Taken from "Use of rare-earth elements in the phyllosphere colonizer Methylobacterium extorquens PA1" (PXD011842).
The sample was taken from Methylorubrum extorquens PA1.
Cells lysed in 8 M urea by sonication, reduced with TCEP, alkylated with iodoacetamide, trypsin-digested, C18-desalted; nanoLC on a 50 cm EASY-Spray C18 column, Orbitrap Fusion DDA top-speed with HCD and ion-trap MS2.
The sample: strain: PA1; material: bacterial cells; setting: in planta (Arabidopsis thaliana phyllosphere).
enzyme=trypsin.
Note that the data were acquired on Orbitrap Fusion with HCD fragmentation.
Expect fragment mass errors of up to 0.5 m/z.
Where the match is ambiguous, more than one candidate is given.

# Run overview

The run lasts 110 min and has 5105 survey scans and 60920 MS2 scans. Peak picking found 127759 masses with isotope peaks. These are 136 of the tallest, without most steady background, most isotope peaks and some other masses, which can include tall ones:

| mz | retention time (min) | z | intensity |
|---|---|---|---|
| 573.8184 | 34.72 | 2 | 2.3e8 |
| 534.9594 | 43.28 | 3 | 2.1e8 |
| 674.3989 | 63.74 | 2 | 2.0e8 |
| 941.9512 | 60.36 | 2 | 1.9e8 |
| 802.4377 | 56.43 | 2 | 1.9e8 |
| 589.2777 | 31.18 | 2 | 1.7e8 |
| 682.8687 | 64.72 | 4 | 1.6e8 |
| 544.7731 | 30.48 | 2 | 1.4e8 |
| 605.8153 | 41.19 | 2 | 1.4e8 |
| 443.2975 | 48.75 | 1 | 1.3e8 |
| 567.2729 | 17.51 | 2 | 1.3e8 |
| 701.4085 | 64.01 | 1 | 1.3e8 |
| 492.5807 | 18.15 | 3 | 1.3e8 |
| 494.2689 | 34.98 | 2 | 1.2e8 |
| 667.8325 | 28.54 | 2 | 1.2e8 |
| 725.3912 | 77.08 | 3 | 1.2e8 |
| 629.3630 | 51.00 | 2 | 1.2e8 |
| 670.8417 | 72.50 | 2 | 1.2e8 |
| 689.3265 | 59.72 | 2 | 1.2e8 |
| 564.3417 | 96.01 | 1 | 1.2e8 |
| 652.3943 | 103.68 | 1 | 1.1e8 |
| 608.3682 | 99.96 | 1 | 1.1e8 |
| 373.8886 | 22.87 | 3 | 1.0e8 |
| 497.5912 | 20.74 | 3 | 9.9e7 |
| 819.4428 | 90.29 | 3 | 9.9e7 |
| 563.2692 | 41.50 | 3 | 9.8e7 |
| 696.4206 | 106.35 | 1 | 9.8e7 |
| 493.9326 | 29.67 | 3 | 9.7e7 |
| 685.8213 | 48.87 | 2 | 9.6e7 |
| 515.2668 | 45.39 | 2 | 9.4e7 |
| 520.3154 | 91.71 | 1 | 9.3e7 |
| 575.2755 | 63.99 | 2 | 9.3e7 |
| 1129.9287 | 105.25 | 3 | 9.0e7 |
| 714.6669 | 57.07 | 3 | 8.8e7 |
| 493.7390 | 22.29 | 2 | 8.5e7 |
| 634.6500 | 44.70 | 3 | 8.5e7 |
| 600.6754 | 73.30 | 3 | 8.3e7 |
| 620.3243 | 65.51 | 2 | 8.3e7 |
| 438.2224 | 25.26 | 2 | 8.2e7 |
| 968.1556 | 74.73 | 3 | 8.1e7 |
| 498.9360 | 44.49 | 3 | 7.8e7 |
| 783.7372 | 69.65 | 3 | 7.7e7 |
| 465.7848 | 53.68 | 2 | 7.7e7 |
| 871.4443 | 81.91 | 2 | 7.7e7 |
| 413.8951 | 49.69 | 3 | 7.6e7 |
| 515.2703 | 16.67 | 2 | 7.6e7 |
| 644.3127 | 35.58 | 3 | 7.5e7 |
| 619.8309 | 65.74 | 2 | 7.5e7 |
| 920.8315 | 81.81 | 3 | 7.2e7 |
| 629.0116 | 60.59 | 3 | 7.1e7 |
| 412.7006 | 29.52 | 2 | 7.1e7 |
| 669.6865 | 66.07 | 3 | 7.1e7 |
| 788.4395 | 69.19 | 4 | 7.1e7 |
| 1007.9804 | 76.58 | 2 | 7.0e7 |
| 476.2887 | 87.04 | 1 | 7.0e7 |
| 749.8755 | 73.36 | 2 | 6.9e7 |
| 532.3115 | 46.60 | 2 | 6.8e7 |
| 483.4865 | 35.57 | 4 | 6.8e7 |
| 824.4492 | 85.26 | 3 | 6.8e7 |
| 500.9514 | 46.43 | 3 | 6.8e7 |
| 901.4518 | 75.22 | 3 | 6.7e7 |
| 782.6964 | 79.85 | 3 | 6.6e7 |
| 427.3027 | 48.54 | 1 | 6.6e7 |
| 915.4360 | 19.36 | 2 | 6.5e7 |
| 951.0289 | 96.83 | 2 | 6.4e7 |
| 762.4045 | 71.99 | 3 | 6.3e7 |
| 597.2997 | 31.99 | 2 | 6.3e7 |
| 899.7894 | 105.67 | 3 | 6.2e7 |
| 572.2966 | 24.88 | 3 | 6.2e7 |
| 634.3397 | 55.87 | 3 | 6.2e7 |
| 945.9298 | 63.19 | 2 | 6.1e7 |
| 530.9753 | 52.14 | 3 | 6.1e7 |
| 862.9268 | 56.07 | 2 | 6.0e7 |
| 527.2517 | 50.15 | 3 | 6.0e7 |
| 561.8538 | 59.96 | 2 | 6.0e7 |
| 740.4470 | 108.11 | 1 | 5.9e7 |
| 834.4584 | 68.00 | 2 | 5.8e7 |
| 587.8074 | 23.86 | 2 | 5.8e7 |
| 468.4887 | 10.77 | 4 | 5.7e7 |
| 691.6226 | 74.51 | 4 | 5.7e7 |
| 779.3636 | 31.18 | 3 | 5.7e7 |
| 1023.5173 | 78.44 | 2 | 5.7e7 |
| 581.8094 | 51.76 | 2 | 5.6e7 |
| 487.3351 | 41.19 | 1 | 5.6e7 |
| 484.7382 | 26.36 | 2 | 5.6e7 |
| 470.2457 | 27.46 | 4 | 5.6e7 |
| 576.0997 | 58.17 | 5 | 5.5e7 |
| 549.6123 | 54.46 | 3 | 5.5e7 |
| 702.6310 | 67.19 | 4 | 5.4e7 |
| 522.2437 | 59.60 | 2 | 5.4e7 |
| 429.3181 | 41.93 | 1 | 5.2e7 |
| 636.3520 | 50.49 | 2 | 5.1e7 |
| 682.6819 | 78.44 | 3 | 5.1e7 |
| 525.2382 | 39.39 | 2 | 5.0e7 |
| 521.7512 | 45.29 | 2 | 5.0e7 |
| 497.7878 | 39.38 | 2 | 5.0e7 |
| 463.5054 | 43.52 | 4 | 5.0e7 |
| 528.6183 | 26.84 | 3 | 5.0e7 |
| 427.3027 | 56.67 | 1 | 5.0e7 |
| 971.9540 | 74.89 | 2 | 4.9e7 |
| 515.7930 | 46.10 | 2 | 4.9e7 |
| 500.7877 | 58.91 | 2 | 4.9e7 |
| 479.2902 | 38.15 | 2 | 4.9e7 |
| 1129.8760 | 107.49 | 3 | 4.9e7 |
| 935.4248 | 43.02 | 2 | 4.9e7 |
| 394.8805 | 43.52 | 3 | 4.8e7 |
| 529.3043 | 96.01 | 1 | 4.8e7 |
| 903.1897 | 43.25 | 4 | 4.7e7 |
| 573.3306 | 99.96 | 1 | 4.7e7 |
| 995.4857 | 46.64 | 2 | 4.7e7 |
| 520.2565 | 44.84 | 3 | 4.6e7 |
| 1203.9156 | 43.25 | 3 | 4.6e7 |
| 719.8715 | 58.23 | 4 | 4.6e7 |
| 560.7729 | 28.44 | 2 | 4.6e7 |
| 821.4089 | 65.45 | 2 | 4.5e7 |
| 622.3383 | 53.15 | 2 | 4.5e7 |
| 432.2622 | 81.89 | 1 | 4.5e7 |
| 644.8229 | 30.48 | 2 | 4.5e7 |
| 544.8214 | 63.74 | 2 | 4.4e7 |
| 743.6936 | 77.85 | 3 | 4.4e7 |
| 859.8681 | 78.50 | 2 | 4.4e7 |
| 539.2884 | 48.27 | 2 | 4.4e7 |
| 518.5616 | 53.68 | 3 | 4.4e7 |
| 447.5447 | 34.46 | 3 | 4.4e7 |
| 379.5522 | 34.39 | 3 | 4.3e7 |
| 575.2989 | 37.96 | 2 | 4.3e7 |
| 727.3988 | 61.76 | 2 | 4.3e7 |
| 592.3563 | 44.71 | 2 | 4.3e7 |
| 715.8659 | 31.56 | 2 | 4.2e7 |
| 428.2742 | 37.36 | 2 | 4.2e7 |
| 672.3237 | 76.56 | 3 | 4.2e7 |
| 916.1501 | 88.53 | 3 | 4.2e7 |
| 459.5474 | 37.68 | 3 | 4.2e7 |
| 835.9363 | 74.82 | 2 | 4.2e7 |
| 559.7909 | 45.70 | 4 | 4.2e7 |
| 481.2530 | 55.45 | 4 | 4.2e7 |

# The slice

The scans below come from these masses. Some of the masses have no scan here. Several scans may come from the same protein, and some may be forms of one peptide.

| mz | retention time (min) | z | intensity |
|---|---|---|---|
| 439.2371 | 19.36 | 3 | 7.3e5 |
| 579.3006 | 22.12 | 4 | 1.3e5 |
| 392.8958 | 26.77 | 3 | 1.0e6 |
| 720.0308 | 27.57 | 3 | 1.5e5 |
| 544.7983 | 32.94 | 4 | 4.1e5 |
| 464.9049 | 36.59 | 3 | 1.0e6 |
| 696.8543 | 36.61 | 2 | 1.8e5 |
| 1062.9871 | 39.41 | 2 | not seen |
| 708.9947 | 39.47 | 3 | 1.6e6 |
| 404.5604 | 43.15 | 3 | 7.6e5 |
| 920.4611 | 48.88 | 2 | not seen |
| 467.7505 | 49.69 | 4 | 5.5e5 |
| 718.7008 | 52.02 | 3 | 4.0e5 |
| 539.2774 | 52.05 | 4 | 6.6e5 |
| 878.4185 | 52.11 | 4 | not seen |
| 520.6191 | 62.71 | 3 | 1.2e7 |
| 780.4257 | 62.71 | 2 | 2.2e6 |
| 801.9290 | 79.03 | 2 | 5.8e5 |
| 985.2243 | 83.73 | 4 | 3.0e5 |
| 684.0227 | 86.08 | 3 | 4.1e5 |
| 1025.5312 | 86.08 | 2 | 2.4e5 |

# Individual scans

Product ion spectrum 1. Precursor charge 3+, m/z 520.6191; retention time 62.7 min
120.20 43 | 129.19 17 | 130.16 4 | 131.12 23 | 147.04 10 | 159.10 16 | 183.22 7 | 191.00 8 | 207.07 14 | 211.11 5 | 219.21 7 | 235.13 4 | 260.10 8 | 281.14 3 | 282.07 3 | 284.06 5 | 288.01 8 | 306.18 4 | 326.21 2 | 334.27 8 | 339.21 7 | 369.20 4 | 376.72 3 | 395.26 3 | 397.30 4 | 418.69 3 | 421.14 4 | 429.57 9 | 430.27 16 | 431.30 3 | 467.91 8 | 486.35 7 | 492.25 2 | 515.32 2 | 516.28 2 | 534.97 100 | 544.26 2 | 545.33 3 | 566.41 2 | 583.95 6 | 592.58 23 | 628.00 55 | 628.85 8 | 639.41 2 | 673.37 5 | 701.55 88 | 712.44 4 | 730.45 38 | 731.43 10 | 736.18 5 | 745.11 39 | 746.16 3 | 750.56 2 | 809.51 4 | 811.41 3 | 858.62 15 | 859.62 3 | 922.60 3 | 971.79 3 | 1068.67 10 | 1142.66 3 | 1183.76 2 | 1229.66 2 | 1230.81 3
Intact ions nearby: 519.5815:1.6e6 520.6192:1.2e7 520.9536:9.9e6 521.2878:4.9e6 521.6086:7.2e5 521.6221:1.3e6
Peptide: ASFADPLKGGADGLLK [99%]
Source protein: Toluene tolerance protein (BK022_15505, A0A1S1P7T9, Methylorubrum extorquens)
Fragment matches:
mz,ion
120.20,imm. F
129.19,y1-18
131.12,a2
147.04,y1
159.10,b2
260.10,y2
306.18,b3
429.57,y9^2
430.27,y4
431.30,y4 M+1
486.35,y10^2
492.25,b5
534.97,y11^2
545.33,y5
592.58,y12^2
628.00,y13^2
673.37,y7
701.55,y14^2
712.44,y8-18
730.45,y8
731.43,y8 M+1
745.11,y15^2
858.62,y9
859.62,y9 M+1
971.79,y10
1068.67,y11
1183.76,y12

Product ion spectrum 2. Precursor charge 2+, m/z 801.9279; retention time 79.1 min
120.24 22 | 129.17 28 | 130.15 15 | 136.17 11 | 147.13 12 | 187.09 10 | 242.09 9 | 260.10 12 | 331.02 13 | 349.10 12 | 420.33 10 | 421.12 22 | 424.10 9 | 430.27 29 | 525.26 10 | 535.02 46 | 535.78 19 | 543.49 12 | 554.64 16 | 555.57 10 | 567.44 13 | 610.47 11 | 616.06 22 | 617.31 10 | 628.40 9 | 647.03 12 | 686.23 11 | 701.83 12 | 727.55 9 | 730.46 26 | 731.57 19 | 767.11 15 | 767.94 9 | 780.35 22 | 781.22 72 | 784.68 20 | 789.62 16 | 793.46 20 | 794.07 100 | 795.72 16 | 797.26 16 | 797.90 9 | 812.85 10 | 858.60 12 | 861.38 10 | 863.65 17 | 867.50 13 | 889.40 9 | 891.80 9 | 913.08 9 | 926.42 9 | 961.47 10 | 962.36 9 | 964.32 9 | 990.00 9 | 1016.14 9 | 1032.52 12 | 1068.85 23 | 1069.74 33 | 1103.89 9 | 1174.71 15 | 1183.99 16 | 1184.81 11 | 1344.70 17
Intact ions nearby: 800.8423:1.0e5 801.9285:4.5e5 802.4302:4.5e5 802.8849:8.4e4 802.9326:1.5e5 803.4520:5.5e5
Against scan 1, the neutral mass is about 43.01 Da heavier. The peaks in common include scan 1's y1, y2, y4, y8, y9 and y11. Shifted by that mass: that scan's b3 to 349.10.
Peptide: [Carbamyl]-ASFADPLKGGADGLLK [85%]
Source protein: Toluene tolerance protein (BK022_15505, A0A1S1P7T9, Methylorubrum extorquens)
Fragment matches:
mz,ion
120.24,imm. F
129.17,y1-18
147.13,y1
242.09,y2-18
260.10,y2
331.02,b3-18
349.10,b3
420.33,b4
430.27,y4
535.02,y11^2 or b5
730.46,y8
858.60,y9
1068.85,y11

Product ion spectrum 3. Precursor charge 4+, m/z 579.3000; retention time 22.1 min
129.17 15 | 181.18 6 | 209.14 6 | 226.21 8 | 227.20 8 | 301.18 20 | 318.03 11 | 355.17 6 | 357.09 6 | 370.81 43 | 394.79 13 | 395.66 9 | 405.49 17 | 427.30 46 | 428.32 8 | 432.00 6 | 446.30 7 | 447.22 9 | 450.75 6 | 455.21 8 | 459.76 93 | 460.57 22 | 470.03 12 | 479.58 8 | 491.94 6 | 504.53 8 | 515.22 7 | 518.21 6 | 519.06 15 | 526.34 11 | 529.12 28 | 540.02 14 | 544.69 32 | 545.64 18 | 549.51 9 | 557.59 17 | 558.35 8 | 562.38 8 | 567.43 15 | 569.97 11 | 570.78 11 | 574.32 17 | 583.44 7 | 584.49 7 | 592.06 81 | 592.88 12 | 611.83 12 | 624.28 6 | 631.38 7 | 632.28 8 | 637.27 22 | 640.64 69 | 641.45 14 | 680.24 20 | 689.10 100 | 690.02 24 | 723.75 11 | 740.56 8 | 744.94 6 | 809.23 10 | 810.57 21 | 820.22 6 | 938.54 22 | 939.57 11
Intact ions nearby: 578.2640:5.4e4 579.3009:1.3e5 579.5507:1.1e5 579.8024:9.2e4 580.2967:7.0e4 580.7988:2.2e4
Peptide: KPKGDGPEEPPPETDLPAQRR [99%]
Source protein: Colicin V synthesis protein (BK022_08990, A0A1S1P762, Methylorubrum extorquens)
Fragment matches:
mz,ion
209.14,b2-17
226.21,b2
370.81,y6^2
405.49,b8^2
427.30,y11^3
459.76,y12^3
470.03,b9^2
518.21,b10^2
526.34,b5
583.44,b6
592.06,y10^2
631.38,y11-18^2
640.64,y11^2
689.10,y12^2
740.56,y6
938.54,b9
939.57,b9 M+1

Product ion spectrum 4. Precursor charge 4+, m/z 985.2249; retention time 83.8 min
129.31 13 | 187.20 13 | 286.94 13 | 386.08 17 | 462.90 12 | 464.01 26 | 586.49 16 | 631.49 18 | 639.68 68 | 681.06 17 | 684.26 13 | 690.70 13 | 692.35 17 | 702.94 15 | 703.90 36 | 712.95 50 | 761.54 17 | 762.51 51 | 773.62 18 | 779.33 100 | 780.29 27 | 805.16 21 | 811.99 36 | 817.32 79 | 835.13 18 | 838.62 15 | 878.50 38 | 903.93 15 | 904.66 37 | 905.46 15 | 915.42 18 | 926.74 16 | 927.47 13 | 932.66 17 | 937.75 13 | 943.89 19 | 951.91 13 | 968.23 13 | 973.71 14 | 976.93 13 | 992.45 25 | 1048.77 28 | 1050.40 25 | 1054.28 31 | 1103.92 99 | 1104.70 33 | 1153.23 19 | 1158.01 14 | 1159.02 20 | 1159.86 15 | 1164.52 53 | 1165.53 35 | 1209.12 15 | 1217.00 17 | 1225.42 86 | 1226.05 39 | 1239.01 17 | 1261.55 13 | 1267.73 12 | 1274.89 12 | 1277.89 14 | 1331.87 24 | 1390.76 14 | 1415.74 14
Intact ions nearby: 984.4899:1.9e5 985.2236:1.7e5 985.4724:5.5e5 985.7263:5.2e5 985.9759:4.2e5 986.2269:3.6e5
Peptide: VSNKDGDDSEVDYVVNAGNKVQDVLLN[Deamidated]GNVSEVASMR [50%]; else VSNKDGDDSEVDYVVNAGNKVQDVLLNGN[Deamidated]VSEVASMR [40%]
These differ only in where the modification sits.
Source protein: Toluene tolerance protein (BK022_15505, A0A1S1P7T9, Methylorubrum extorquens)
Fragment matches (first sequence):
mz,ion
187.20,b2
631.49,b12^2
692.35,y6
712.95,b13^2
762.51,b14^2
779.33,y7
780.29,y7 M+1
811.99,b15^2
817.32,b23^3
878.50,y8
904.66,b17^2
992.45,y9
1054.28,b20^2
1103.92,b21^2
1164.52,y11
1165.53,y11 M+1
1225.42,b23^2
1261.55,b12
1390.76,y13

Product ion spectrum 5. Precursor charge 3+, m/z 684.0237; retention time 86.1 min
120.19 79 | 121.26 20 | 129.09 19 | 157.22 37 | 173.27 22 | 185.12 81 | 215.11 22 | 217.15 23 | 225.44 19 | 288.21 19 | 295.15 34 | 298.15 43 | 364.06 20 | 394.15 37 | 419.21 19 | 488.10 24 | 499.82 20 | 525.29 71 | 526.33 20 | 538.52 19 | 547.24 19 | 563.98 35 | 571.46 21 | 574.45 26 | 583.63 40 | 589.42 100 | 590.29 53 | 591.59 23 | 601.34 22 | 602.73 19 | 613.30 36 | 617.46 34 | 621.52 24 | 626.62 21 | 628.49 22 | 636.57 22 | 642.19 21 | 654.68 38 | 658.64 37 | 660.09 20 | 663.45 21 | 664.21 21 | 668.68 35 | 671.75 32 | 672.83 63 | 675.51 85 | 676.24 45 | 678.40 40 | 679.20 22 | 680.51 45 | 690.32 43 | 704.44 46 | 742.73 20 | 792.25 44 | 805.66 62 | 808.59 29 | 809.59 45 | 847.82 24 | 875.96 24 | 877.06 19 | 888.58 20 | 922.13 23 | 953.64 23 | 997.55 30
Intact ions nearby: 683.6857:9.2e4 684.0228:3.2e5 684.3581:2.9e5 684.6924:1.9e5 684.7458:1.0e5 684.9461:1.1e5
Peptide: LAIVGETLAETFDTPAM[Oxidation]VR [90%]
Source protein: Toluene tolerance protein (BK022_15505, A0A1S1P7T9, Methylorubrum extorquens)
Fragment matches:
mz,ion
120.19,imm. F
157.22,a2 or y1-18
185.12,b2
298.15,b3
589.42,y5
678.40,precursor-18^3
690.32,y6
805.66,y7
997.55,b10

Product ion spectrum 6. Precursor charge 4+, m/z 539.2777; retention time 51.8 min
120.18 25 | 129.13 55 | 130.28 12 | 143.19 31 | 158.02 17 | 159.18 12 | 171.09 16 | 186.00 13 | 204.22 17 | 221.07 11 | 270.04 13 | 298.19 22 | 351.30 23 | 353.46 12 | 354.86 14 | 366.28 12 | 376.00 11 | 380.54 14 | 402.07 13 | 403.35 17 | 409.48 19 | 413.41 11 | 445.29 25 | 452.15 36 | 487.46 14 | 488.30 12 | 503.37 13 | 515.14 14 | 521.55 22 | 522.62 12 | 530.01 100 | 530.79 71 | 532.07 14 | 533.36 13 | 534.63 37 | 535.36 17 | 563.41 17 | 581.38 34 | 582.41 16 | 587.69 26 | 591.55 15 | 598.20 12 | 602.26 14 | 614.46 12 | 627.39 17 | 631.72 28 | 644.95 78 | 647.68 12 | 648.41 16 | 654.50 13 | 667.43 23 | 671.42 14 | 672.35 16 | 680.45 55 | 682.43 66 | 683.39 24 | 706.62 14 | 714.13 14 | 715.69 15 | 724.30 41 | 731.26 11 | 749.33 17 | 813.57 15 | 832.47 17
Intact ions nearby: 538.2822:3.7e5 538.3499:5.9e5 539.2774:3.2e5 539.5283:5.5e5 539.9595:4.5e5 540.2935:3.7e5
Peptide: WKTFKPEQQDALTETFGK [99%]
Source protein: Toluene tolerance protein (BK022_15505, A0A1S1P7T9, Methylorubrum extorquens)
Fragment matches:
mz,ion
120.18,imm. F
129.13,y1-18
204.22,y2
298.19,b2-17
351.30,y3
452.15,y4
563.41,b4
581.38,y5
582.41,y5 M+1
644.95,b10^2
680.45,b11^2
682.43,y6
683.39,y6 M+1

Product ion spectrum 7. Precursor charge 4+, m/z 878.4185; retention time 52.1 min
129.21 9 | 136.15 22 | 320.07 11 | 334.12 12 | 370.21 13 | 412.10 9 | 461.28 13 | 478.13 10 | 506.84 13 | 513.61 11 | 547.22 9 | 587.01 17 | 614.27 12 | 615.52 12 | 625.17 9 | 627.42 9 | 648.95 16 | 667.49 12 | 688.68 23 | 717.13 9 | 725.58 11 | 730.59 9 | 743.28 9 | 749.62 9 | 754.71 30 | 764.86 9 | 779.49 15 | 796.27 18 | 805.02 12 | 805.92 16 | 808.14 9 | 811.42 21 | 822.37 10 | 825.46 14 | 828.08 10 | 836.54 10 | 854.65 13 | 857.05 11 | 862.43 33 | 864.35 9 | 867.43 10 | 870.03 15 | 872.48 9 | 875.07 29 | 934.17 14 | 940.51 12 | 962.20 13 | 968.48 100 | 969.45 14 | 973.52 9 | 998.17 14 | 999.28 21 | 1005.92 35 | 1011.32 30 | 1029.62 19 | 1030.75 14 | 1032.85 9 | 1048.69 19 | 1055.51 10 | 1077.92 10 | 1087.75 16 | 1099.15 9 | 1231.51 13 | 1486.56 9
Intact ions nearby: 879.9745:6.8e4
Peptide: unknown

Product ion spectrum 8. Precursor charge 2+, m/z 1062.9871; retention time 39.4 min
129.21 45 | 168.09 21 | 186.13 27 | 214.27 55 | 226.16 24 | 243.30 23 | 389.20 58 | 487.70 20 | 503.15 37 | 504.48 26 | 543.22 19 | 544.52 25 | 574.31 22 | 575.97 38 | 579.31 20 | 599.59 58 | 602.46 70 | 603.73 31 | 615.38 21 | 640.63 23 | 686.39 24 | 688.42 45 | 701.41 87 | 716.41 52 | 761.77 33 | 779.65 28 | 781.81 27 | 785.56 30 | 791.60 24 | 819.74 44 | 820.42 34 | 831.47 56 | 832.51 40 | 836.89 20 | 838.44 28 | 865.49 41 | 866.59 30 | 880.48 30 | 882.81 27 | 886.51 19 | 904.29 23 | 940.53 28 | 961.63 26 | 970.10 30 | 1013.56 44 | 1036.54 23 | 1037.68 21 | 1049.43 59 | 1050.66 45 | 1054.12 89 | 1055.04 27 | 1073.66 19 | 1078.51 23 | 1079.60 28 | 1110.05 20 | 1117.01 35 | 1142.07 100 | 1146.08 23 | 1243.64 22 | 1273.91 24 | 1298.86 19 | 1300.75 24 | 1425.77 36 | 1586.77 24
Peptide: VSNKDGDDSEVDYVVNAGNK [99%]
Source protein: Toluene tolerance protein (BK022_15505, A0A1S1P7T9, Methylorubrum extorquens)
Fragment matches:
mz,ion
129.21,y1-18
389.20,y4
503.15,y5
544.52,b5
602.46,y6
688.42,a7
701.41,y7
716.41,b7
791.60,y15^2
831.47,b8
970.10,y18^2
1013.56,y19^2
1054.12,precursor-18^2
1078.51,y10
1243.64,b12-18

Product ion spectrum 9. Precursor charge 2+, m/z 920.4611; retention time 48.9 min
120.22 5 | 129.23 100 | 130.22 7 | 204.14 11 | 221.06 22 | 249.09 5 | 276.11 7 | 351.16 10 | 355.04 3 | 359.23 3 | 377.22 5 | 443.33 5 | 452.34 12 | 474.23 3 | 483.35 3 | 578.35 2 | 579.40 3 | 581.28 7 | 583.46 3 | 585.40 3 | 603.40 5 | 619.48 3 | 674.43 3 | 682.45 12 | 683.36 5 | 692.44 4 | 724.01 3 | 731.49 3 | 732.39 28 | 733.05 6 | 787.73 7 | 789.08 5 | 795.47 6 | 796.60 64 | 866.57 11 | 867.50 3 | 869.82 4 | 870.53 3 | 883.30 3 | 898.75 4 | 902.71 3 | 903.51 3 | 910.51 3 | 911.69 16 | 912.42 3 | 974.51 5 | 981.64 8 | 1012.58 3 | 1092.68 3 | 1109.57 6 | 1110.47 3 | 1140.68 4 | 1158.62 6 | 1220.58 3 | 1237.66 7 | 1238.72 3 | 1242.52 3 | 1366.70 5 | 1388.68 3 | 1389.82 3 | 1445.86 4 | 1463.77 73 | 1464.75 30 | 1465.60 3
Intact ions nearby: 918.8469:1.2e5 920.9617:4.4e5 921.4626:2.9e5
Against scan 6, this peptide measures about 314.17 Da lighter. The peaks in common include scan 6's y2, y3, y4, y5 and y6. Moved by the same mass: scan 6's b4 to 249.09 (b2 here).
Peptide: TFKPEQQDALTETFGK [99%]
Source protein: Toluene tolerance protein (BK022_15505, A0A1S1P7T9, Methylorubrum extorquens)
Fragment matches:
mz,ion
120.22,imm. F
129.23,y1-18
204.14,y2
221.06,a2
249.09,b2
351.16,y3
359.23,b3-18
377.22,b3
452.34,y4
474.23,b4
581.28,y5
585.40,b5-18
603.40,b5
619.48,y11^2
682.45,y6
683.36,y6 M+1
731.49,b6
732.39,y13^2
795.47,y7
796.60,y14^2
866.57,y8
867.50,y8 M+1
911.69,precursor-18^2
974.51,b8
981.64,y9
1109.57,y10
1110.47,y10 M+1
1140.68,b10-18
1158.62,b10
1220.58,y11-17
1237.66,y11
1238.72,y11 M+1
1366.70,y12
1388.68,b12
1389.82,b12 M+1
1463.77,y13
1464.75,y13 M+1

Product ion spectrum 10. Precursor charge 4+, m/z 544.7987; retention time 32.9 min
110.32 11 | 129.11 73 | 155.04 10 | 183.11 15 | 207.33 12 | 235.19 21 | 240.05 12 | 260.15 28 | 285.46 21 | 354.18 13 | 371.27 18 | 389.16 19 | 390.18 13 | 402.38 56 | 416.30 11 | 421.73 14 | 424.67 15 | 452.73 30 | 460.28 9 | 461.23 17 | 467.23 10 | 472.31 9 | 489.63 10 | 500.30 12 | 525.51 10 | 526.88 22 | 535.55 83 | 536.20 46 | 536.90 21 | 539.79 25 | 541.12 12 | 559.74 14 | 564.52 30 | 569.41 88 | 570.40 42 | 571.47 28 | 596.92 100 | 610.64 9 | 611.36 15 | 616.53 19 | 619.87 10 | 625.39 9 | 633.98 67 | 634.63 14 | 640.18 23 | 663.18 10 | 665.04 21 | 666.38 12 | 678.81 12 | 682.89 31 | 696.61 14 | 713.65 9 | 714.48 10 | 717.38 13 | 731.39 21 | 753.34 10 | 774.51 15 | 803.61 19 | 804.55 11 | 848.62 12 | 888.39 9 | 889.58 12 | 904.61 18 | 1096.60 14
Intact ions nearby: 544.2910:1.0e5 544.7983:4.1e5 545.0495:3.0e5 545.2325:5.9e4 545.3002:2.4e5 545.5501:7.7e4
Peptide: MKEPGPAHPITITPHPTPVR [99%]
Source protein: DUF427 domain-containing protein (KEC54_01300, A0AAX3WI36, Methylorubrum extorquens)
Fragment matches:
mz,ion
260.15,b2
371.27,y3
389.16,b3
402.38,y7^2
452.73,y8^2
472.31,y4
489.63,y13^3
559.74,y10^2
564.52,y16^3
569.41,y5
570.40,y5 M+1
596.92,y17^3
616.53,y11^2
665.04,y12^2
803.61,y7
904.61,y8

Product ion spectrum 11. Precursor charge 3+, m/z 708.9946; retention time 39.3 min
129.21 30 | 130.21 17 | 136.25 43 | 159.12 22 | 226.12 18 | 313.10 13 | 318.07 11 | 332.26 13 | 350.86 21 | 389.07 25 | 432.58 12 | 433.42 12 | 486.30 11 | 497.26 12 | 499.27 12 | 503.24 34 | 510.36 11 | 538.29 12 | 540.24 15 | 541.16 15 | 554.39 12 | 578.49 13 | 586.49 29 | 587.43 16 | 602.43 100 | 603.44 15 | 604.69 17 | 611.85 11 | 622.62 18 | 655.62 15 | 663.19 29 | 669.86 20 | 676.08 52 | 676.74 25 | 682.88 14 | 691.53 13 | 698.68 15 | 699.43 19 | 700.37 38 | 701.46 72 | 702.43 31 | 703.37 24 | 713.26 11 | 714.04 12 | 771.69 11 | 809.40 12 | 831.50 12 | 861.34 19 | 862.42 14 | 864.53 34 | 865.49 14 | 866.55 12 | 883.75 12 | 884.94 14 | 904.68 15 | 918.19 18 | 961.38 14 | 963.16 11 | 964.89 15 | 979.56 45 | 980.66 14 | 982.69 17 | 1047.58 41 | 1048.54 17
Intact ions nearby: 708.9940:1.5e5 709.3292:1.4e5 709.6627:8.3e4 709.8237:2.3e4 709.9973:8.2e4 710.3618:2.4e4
Same neutral mass as scan 8, in a different charge state and at about the same time. Recurring here: scan 8's b8, y5, y6 and y7.
Peptide: VSNKDGDDSEVDYVVNAGNK [99%]
Source protein: Toluene tolerance protein (BK022_15505, A0A1S1P7T9, Methylorubrum extorquens)
Fragment matches:
mz,ion
129.21,y1-18
136.25,imm. Y
159.12,a2
318.07,y3
486.30,y5-17
503.24,y5
540.24,y10^2
602.43,y6
603.44,y6 M+1
604.69,y11^2
676.08,y19^3
699.43,b7-17
701.46,y7
702.43,y7 M+1
831.50,b8
864.53,y8
865.49,y8 M+1
979.56,y9
980.66,y9 M+1
1047.58,b10
1048.54,b10 M+1

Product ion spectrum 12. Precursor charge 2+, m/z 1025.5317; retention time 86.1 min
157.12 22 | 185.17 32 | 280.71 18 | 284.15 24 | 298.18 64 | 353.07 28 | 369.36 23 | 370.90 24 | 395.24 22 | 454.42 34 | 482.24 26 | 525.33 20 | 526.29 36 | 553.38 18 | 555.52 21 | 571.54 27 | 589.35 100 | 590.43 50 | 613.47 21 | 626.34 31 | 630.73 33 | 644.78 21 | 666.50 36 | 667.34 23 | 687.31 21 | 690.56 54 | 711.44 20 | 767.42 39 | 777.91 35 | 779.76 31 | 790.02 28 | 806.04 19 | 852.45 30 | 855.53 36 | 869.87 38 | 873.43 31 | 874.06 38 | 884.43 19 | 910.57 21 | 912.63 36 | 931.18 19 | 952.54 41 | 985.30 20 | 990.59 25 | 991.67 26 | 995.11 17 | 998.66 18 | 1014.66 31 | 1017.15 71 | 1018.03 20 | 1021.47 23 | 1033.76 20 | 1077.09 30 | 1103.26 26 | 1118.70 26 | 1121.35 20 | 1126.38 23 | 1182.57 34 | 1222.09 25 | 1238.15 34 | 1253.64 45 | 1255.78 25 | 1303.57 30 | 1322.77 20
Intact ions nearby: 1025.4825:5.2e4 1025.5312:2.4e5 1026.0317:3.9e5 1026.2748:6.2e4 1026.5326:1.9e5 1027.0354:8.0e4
The same neutral mass as scan 5, at another charge and at about the same time. The peaks in common include that scan's b2, b3, y5 and y6.
Peptide: LAIVGETLAETFDTPAM[Oxidation]VR [90%]
Source protein: Toluene tolerance protein (BK022_15505, A0A1S1P7T9, Methylorubrum extorquens)
Fragment matches:
mz,ion
157.12,y1-18 or a2
185.17,b2
298.18,b3
369.36,a4
454.42,b5
589.35,y5
590.43,y5 M+1
666.50,b7-18
690.56,y6
790.02,y14-18^2
952.54,y8
1182.57,y10
1253.64,y11

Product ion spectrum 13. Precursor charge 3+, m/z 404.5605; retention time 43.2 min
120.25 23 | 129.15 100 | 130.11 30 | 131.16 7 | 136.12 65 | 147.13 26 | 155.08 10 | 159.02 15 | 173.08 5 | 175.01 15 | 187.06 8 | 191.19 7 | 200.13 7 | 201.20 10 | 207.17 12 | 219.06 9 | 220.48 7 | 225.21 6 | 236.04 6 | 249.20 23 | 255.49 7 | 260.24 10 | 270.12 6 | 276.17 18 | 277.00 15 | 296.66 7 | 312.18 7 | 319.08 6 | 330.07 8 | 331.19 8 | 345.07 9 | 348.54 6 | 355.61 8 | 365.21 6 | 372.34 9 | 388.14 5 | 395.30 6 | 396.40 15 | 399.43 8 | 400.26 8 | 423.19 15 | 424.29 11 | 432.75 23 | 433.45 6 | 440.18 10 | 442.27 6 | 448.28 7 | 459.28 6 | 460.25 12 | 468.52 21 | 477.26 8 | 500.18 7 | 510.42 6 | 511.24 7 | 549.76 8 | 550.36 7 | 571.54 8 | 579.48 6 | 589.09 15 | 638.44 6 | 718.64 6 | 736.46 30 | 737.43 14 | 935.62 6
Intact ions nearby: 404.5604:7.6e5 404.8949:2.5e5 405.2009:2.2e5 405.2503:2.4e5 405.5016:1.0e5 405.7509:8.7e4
Peptide: LYAKFEEALK [99%]
Source protein: Toluene tolerance protein (BK022_15505, A0A1S1P7T9, Methylorubrum extorquens)
Fragment matches:
mz,ion
120.25,imm. F
129.15,y1-18
136.12,imm. Y
147.13,y1
249.20,a2
260.24,y2
312.18,b5^2
330.07,b3-18
442.27,y4-18
460.25,y4
468.52,y8^2
549.76,y9^2
736.46,y6
737.43,y6 M+1
935.62,y8

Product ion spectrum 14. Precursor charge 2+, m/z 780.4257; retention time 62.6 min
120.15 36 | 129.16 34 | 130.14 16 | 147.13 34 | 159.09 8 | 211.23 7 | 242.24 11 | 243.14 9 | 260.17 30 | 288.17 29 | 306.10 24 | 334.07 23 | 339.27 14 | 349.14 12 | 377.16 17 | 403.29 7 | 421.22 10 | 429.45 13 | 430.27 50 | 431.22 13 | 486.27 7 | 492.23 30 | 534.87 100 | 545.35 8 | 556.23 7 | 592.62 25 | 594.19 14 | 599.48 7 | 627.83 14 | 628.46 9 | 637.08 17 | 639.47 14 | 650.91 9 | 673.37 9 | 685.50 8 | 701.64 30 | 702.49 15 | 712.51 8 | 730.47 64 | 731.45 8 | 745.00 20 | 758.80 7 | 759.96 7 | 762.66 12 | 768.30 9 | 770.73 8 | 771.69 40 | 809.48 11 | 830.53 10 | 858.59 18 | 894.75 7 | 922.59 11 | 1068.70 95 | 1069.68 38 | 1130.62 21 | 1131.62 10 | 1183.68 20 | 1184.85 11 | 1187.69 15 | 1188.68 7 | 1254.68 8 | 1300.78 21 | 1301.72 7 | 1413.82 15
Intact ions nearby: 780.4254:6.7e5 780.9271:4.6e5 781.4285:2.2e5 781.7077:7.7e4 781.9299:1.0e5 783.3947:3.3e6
The same neutral mass as scan 1, at another charge and at about the same time. Recurring here: scan 1's y10^2, y11, y11^2, y12, y12^2, y13^2, y14^2 and y15^2.
Peptide: ASFADPLKGGADGLLK [99%]
Source protein: Toluene tolerance protein (BK022_15505, A0A1S1P7T9, Methylorubrum extorquens)
Fragment matches:
mz,ion
120.15,imm. F
129.16,y1-18
147.13,y1
159.09,b2
242.24,y2-18
260.17,y2
288.17,b3-18
306.10,b3
349.14,a4
377.16,b4
430.27,y4
431.22,y4 M+1
486.27,y10^2
492.23,b5
534.87,y11^2
545.35,y5
592.62,y12^2
599.48,y6-17
627.83,y13^2
650.91,b14^2
673.37,y7
701.64,y14^2
712.51,y8-18
730.47,y8
731.45,y8 M+1
745.00,y15^2
771.69,precursor-18^2
830.53,b8
858.59,y9
1068.70,y11
1069.68,y11 M+1
1130.62,b12
1131.62,b12 M+1
1183.68,y12
1184.85,y12 M+1
1187.69,b13
1188.68,b13 M+1
1254.68,y13
1300.78,b14
1301.72,b14 M+1
1413.82,b15

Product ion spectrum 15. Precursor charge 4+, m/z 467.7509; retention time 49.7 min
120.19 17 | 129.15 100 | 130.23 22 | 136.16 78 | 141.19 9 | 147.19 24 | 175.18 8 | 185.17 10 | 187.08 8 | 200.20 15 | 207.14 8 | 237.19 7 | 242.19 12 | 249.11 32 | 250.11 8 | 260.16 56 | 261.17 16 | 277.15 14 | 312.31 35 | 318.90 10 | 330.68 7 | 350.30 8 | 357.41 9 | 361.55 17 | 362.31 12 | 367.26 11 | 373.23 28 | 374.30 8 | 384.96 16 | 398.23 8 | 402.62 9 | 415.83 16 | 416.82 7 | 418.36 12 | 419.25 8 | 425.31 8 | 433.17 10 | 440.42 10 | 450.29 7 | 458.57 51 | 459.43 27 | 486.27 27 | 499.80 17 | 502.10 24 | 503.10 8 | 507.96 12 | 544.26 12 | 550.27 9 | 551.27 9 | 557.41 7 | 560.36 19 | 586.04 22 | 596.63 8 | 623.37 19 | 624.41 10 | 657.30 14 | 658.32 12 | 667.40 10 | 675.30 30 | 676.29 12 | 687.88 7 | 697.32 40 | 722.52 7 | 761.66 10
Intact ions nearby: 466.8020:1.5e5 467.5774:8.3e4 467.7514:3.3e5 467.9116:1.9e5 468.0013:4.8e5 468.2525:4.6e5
Relative to scan 13, the neutral mass is about 656.31 Da heavier. Shared peaks include that scan's b5^2, y1 and y2.
Peptide: LYAKFEEALKN[Deamidated]GAGDLK [95%]
Source protein: Toluene tolerance protein (BK022_15505, A0A1S1P7T9, Methylorubrum extorquens)
Fragment matches:
mz,ion
120.19,imm. F
129.15,y1-18
136.16,imm. Y
147.19,y1
242.19,y2-18
249.11,a2
260.16,y2
277.15,b2
312.31,b5^2
458.57,y9^2
486.27,y5-17
560.36,y6
623.37,b5 or y12^2
657.30,y7-18
675.30,y7
676.29,y7 M+1
687.88,y13-18^2
697.32,y13^2

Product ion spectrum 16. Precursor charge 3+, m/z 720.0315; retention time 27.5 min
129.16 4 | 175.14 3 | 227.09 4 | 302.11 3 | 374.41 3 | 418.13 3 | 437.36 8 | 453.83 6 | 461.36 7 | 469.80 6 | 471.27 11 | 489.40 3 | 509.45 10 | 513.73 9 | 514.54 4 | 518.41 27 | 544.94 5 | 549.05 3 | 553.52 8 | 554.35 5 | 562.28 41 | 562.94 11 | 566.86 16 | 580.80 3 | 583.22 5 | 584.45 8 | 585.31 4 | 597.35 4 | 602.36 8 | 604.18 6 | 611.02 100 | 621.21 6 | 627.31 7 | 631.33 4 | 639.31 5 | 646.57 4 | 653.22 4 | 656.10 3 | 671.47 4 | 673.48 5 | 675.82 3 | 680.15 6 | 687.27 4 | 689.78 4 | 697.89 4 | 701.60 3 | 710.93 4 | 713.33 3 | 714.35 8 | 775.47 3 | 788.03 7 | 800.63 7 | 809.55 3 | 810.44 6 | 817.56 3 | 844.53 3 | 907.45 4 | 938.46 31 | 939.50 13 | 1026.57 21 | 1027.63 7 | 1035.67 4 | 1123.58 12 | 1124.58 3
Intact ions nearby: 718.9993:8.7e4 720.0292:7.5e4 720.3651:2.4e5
Compared with scan 3, the neutral mass is about 156.10 Da lighter. Recurring here: scan 3's b9, b9^2 and b10^2. Shifted by that mass, divided by the ion's charge: that scan's y6 to 584.45 (y5 here), y10^2 to 513.73 (y9^2 here), y11^2 to 562.28 (y10^2 here), y12^2 to 611.02 (y11^2 here).
Peptide: KPKGDGPEEPPPETDLPAQR [99%]
Source protein: Colicin V synthesis protein (BK022_08990, A0A1S1P762, Methylorubrum extorquens)
Fragment matches:
mz,ion
175.14,y1
469.80,b9^2
471.27,y4
509.45,b10-18^2
513.73,y9^2
518.41,b10^2
562.28,y10^2
566.86,b11^2
584.45,y5
585.31,y5 M+1
611.02,y11^2
714.35,precursor-18^3
788.03,b15^2
809.55,b8
844.53,b16^2
938.46,b9
939.50,b9 M+1
1026.57,y9
1027.63,y9 M+1
1035.67,b10
1123.58,y10
1124.58,y10 M+1

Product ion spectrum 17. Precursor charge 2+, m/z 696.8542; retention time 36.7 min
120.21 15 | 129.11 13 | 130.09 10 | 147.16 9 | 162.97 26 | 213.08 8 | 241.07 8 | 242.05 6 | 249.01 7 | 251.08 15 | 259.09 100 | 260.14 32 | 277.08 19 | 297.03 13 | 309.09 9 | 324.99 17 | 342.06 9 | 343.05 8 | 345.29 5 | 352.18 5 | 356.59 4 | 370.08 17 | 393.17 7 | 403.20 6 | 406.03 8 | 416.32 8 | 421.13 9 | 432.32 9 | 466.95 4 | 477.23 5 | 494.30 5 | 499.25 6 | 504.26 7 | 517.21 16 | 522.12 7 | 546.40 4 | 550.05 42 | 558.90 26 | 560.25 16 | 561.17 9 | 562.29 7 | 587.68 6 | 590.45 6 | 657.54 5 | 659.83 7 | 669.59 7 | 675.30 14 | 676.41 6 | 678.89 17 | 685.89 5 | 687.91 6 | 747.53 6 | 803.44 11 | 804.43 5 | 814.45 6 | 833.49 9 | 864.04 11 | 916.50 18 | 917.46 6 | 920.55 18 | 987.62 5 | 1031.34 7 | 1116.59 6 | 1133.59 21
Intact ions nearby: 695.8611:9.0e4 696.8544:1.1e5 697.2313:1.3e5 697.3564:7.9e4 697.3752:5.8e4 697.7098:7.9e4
Relative to scan 15, the neutral mass is about 475.28 Da lighter. Recurring here: that scan's y1, y6 and y7.
Peptide: FEEALKN[Deamidated]GAGDLK [95%]
Source protein: Toluene tolerance protein (BK022_15505, A0A1S1P7T9, Methylorubrum extorquens)
Fragment matches:
mz,ion
129.11,y1-18
147.16,y1
249.01,a2
259.09,b2-18
277.08,b2
406.03,b3
432.32,y4
477.23,b4
494.30,y10^2
550.05,y11-18^2
558.90,y11^2
560.25,y6
675.30,y7
676.41,y7 M+1
687.91,precursor-18^2
803.44,y8
804.43,y8 M+1
833.49,b7
916.50,y9
917.46,y9 M+1
987.62,y10
1116.59,y11
1133.59,b11

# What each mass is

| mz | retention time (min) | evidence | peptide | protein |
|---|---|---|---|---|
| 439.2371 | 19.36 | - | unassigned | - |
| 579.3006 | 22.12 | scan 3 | KPKGDGPEEPPPETDLPAQRR | Colicin V synthesis protein (A0A1S1P762) |
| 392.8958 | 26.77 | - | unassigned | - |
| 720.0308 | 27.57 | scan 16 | KPKGDGPEEPPPETDLPAQR | Colicin V synthesis protein (A0A1S1P762) |
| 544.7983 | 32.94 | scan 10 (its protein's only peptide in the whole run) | MKEPGPAHPITITPHPTPVR | DUF427 domain-containing protein (A0AAX3WI36) (rests on one peptide) |
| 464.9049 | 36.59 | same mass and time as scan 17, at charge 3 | FEEALKN[Deamidated]GAGDLK | Toluene tolerance protein (A0A1S1P7T9) |
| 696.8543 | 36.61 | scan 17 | FEEALKN[Deamidated]GAGDLK | Toluene tolerance protein (A0A1S1P7T9) |
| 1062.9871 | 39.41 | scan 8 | VSNKDGDDSEVDYVVNAGNK | Toluene tolerance protein (A0A1S1P7T9) |
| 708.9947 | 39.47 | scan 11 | VSNKDGDDSEVDYVVNAGNK | Toluene tolerance protein (A0A1S1P7T9) |
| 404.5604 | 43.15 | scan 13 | LYAKFEEALK | Toluene tolerance protein (A0A1S1P7T9) |
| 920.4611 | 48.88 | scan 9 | TFKPEQQDALTETFGK | Toluene tolerance protein (A0A1S1P7T9) |
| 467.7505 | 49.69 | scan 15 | LYAKFEEALKN[Deamidated]GAGDLK | Toluene tolerance protein (A0A1S1P7T9) |
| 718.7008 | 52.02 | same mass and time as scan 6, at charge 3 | WKTFKPEQQDALTETFGK | Toluene tolerance protein (A0A1S1P7T9) |
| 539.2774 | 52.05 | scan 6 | WKTFKPEQQDALTETFGK | Toluene tolerance protein (A0A1S1P7T9) |
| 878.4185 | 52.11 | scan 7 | unassigned | - |
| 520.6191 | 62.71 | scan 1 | ASFADPLKGGADGLLK | Toluene tolerance protein (A0A1S1P7T9) |
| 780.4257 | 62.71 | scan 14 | ASFADPLKGGADGLLK | Toluene tolerance protein (A0A1S1P7T9) |
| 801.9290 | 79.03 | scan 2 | [Carbamyl]-ASFADPLKGGADGLLK | Toluene tolerance protein (A0A1S1P7T9) |
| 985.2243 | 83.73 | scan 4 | VSNKDGDDSEVDYVVNAGNKVQDVLLN[Deamidated]GNVSEVASMR (site uncertain) | Toluene tolerance protein (A0A1S1P7T9) |
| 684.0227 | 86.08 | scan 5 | LAIVGETLAETFDTPAM[Oxidation]VR | Toluene tolerance protein (A0A1S1P7T9) |
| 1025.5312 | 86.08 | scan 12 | LAIVGETLAETFDTPAM[Oxidation]VR | Toluene tolerance protein (A0A1S1P7T9) |

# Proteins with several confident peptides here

- Scans 1, 2, 4, 5, 6, 8, 9, 11, 12, 13, 14, 15 and 17: 9 peptides of Toluene tolerance protein (BK022_15505, A0A1S1P7T9, Methylorubrum extorquens). These scans cover residues 39-55, 58-76, 83-100 and 137-189 of its 207 residues.
- Scans 3 and 16: 2 peptides of Colicin V synthesis protein (BK022_08990, A0A1S1P762, Methylorubrum extorquens). These scans cover residues 168-188 of its 197 residues.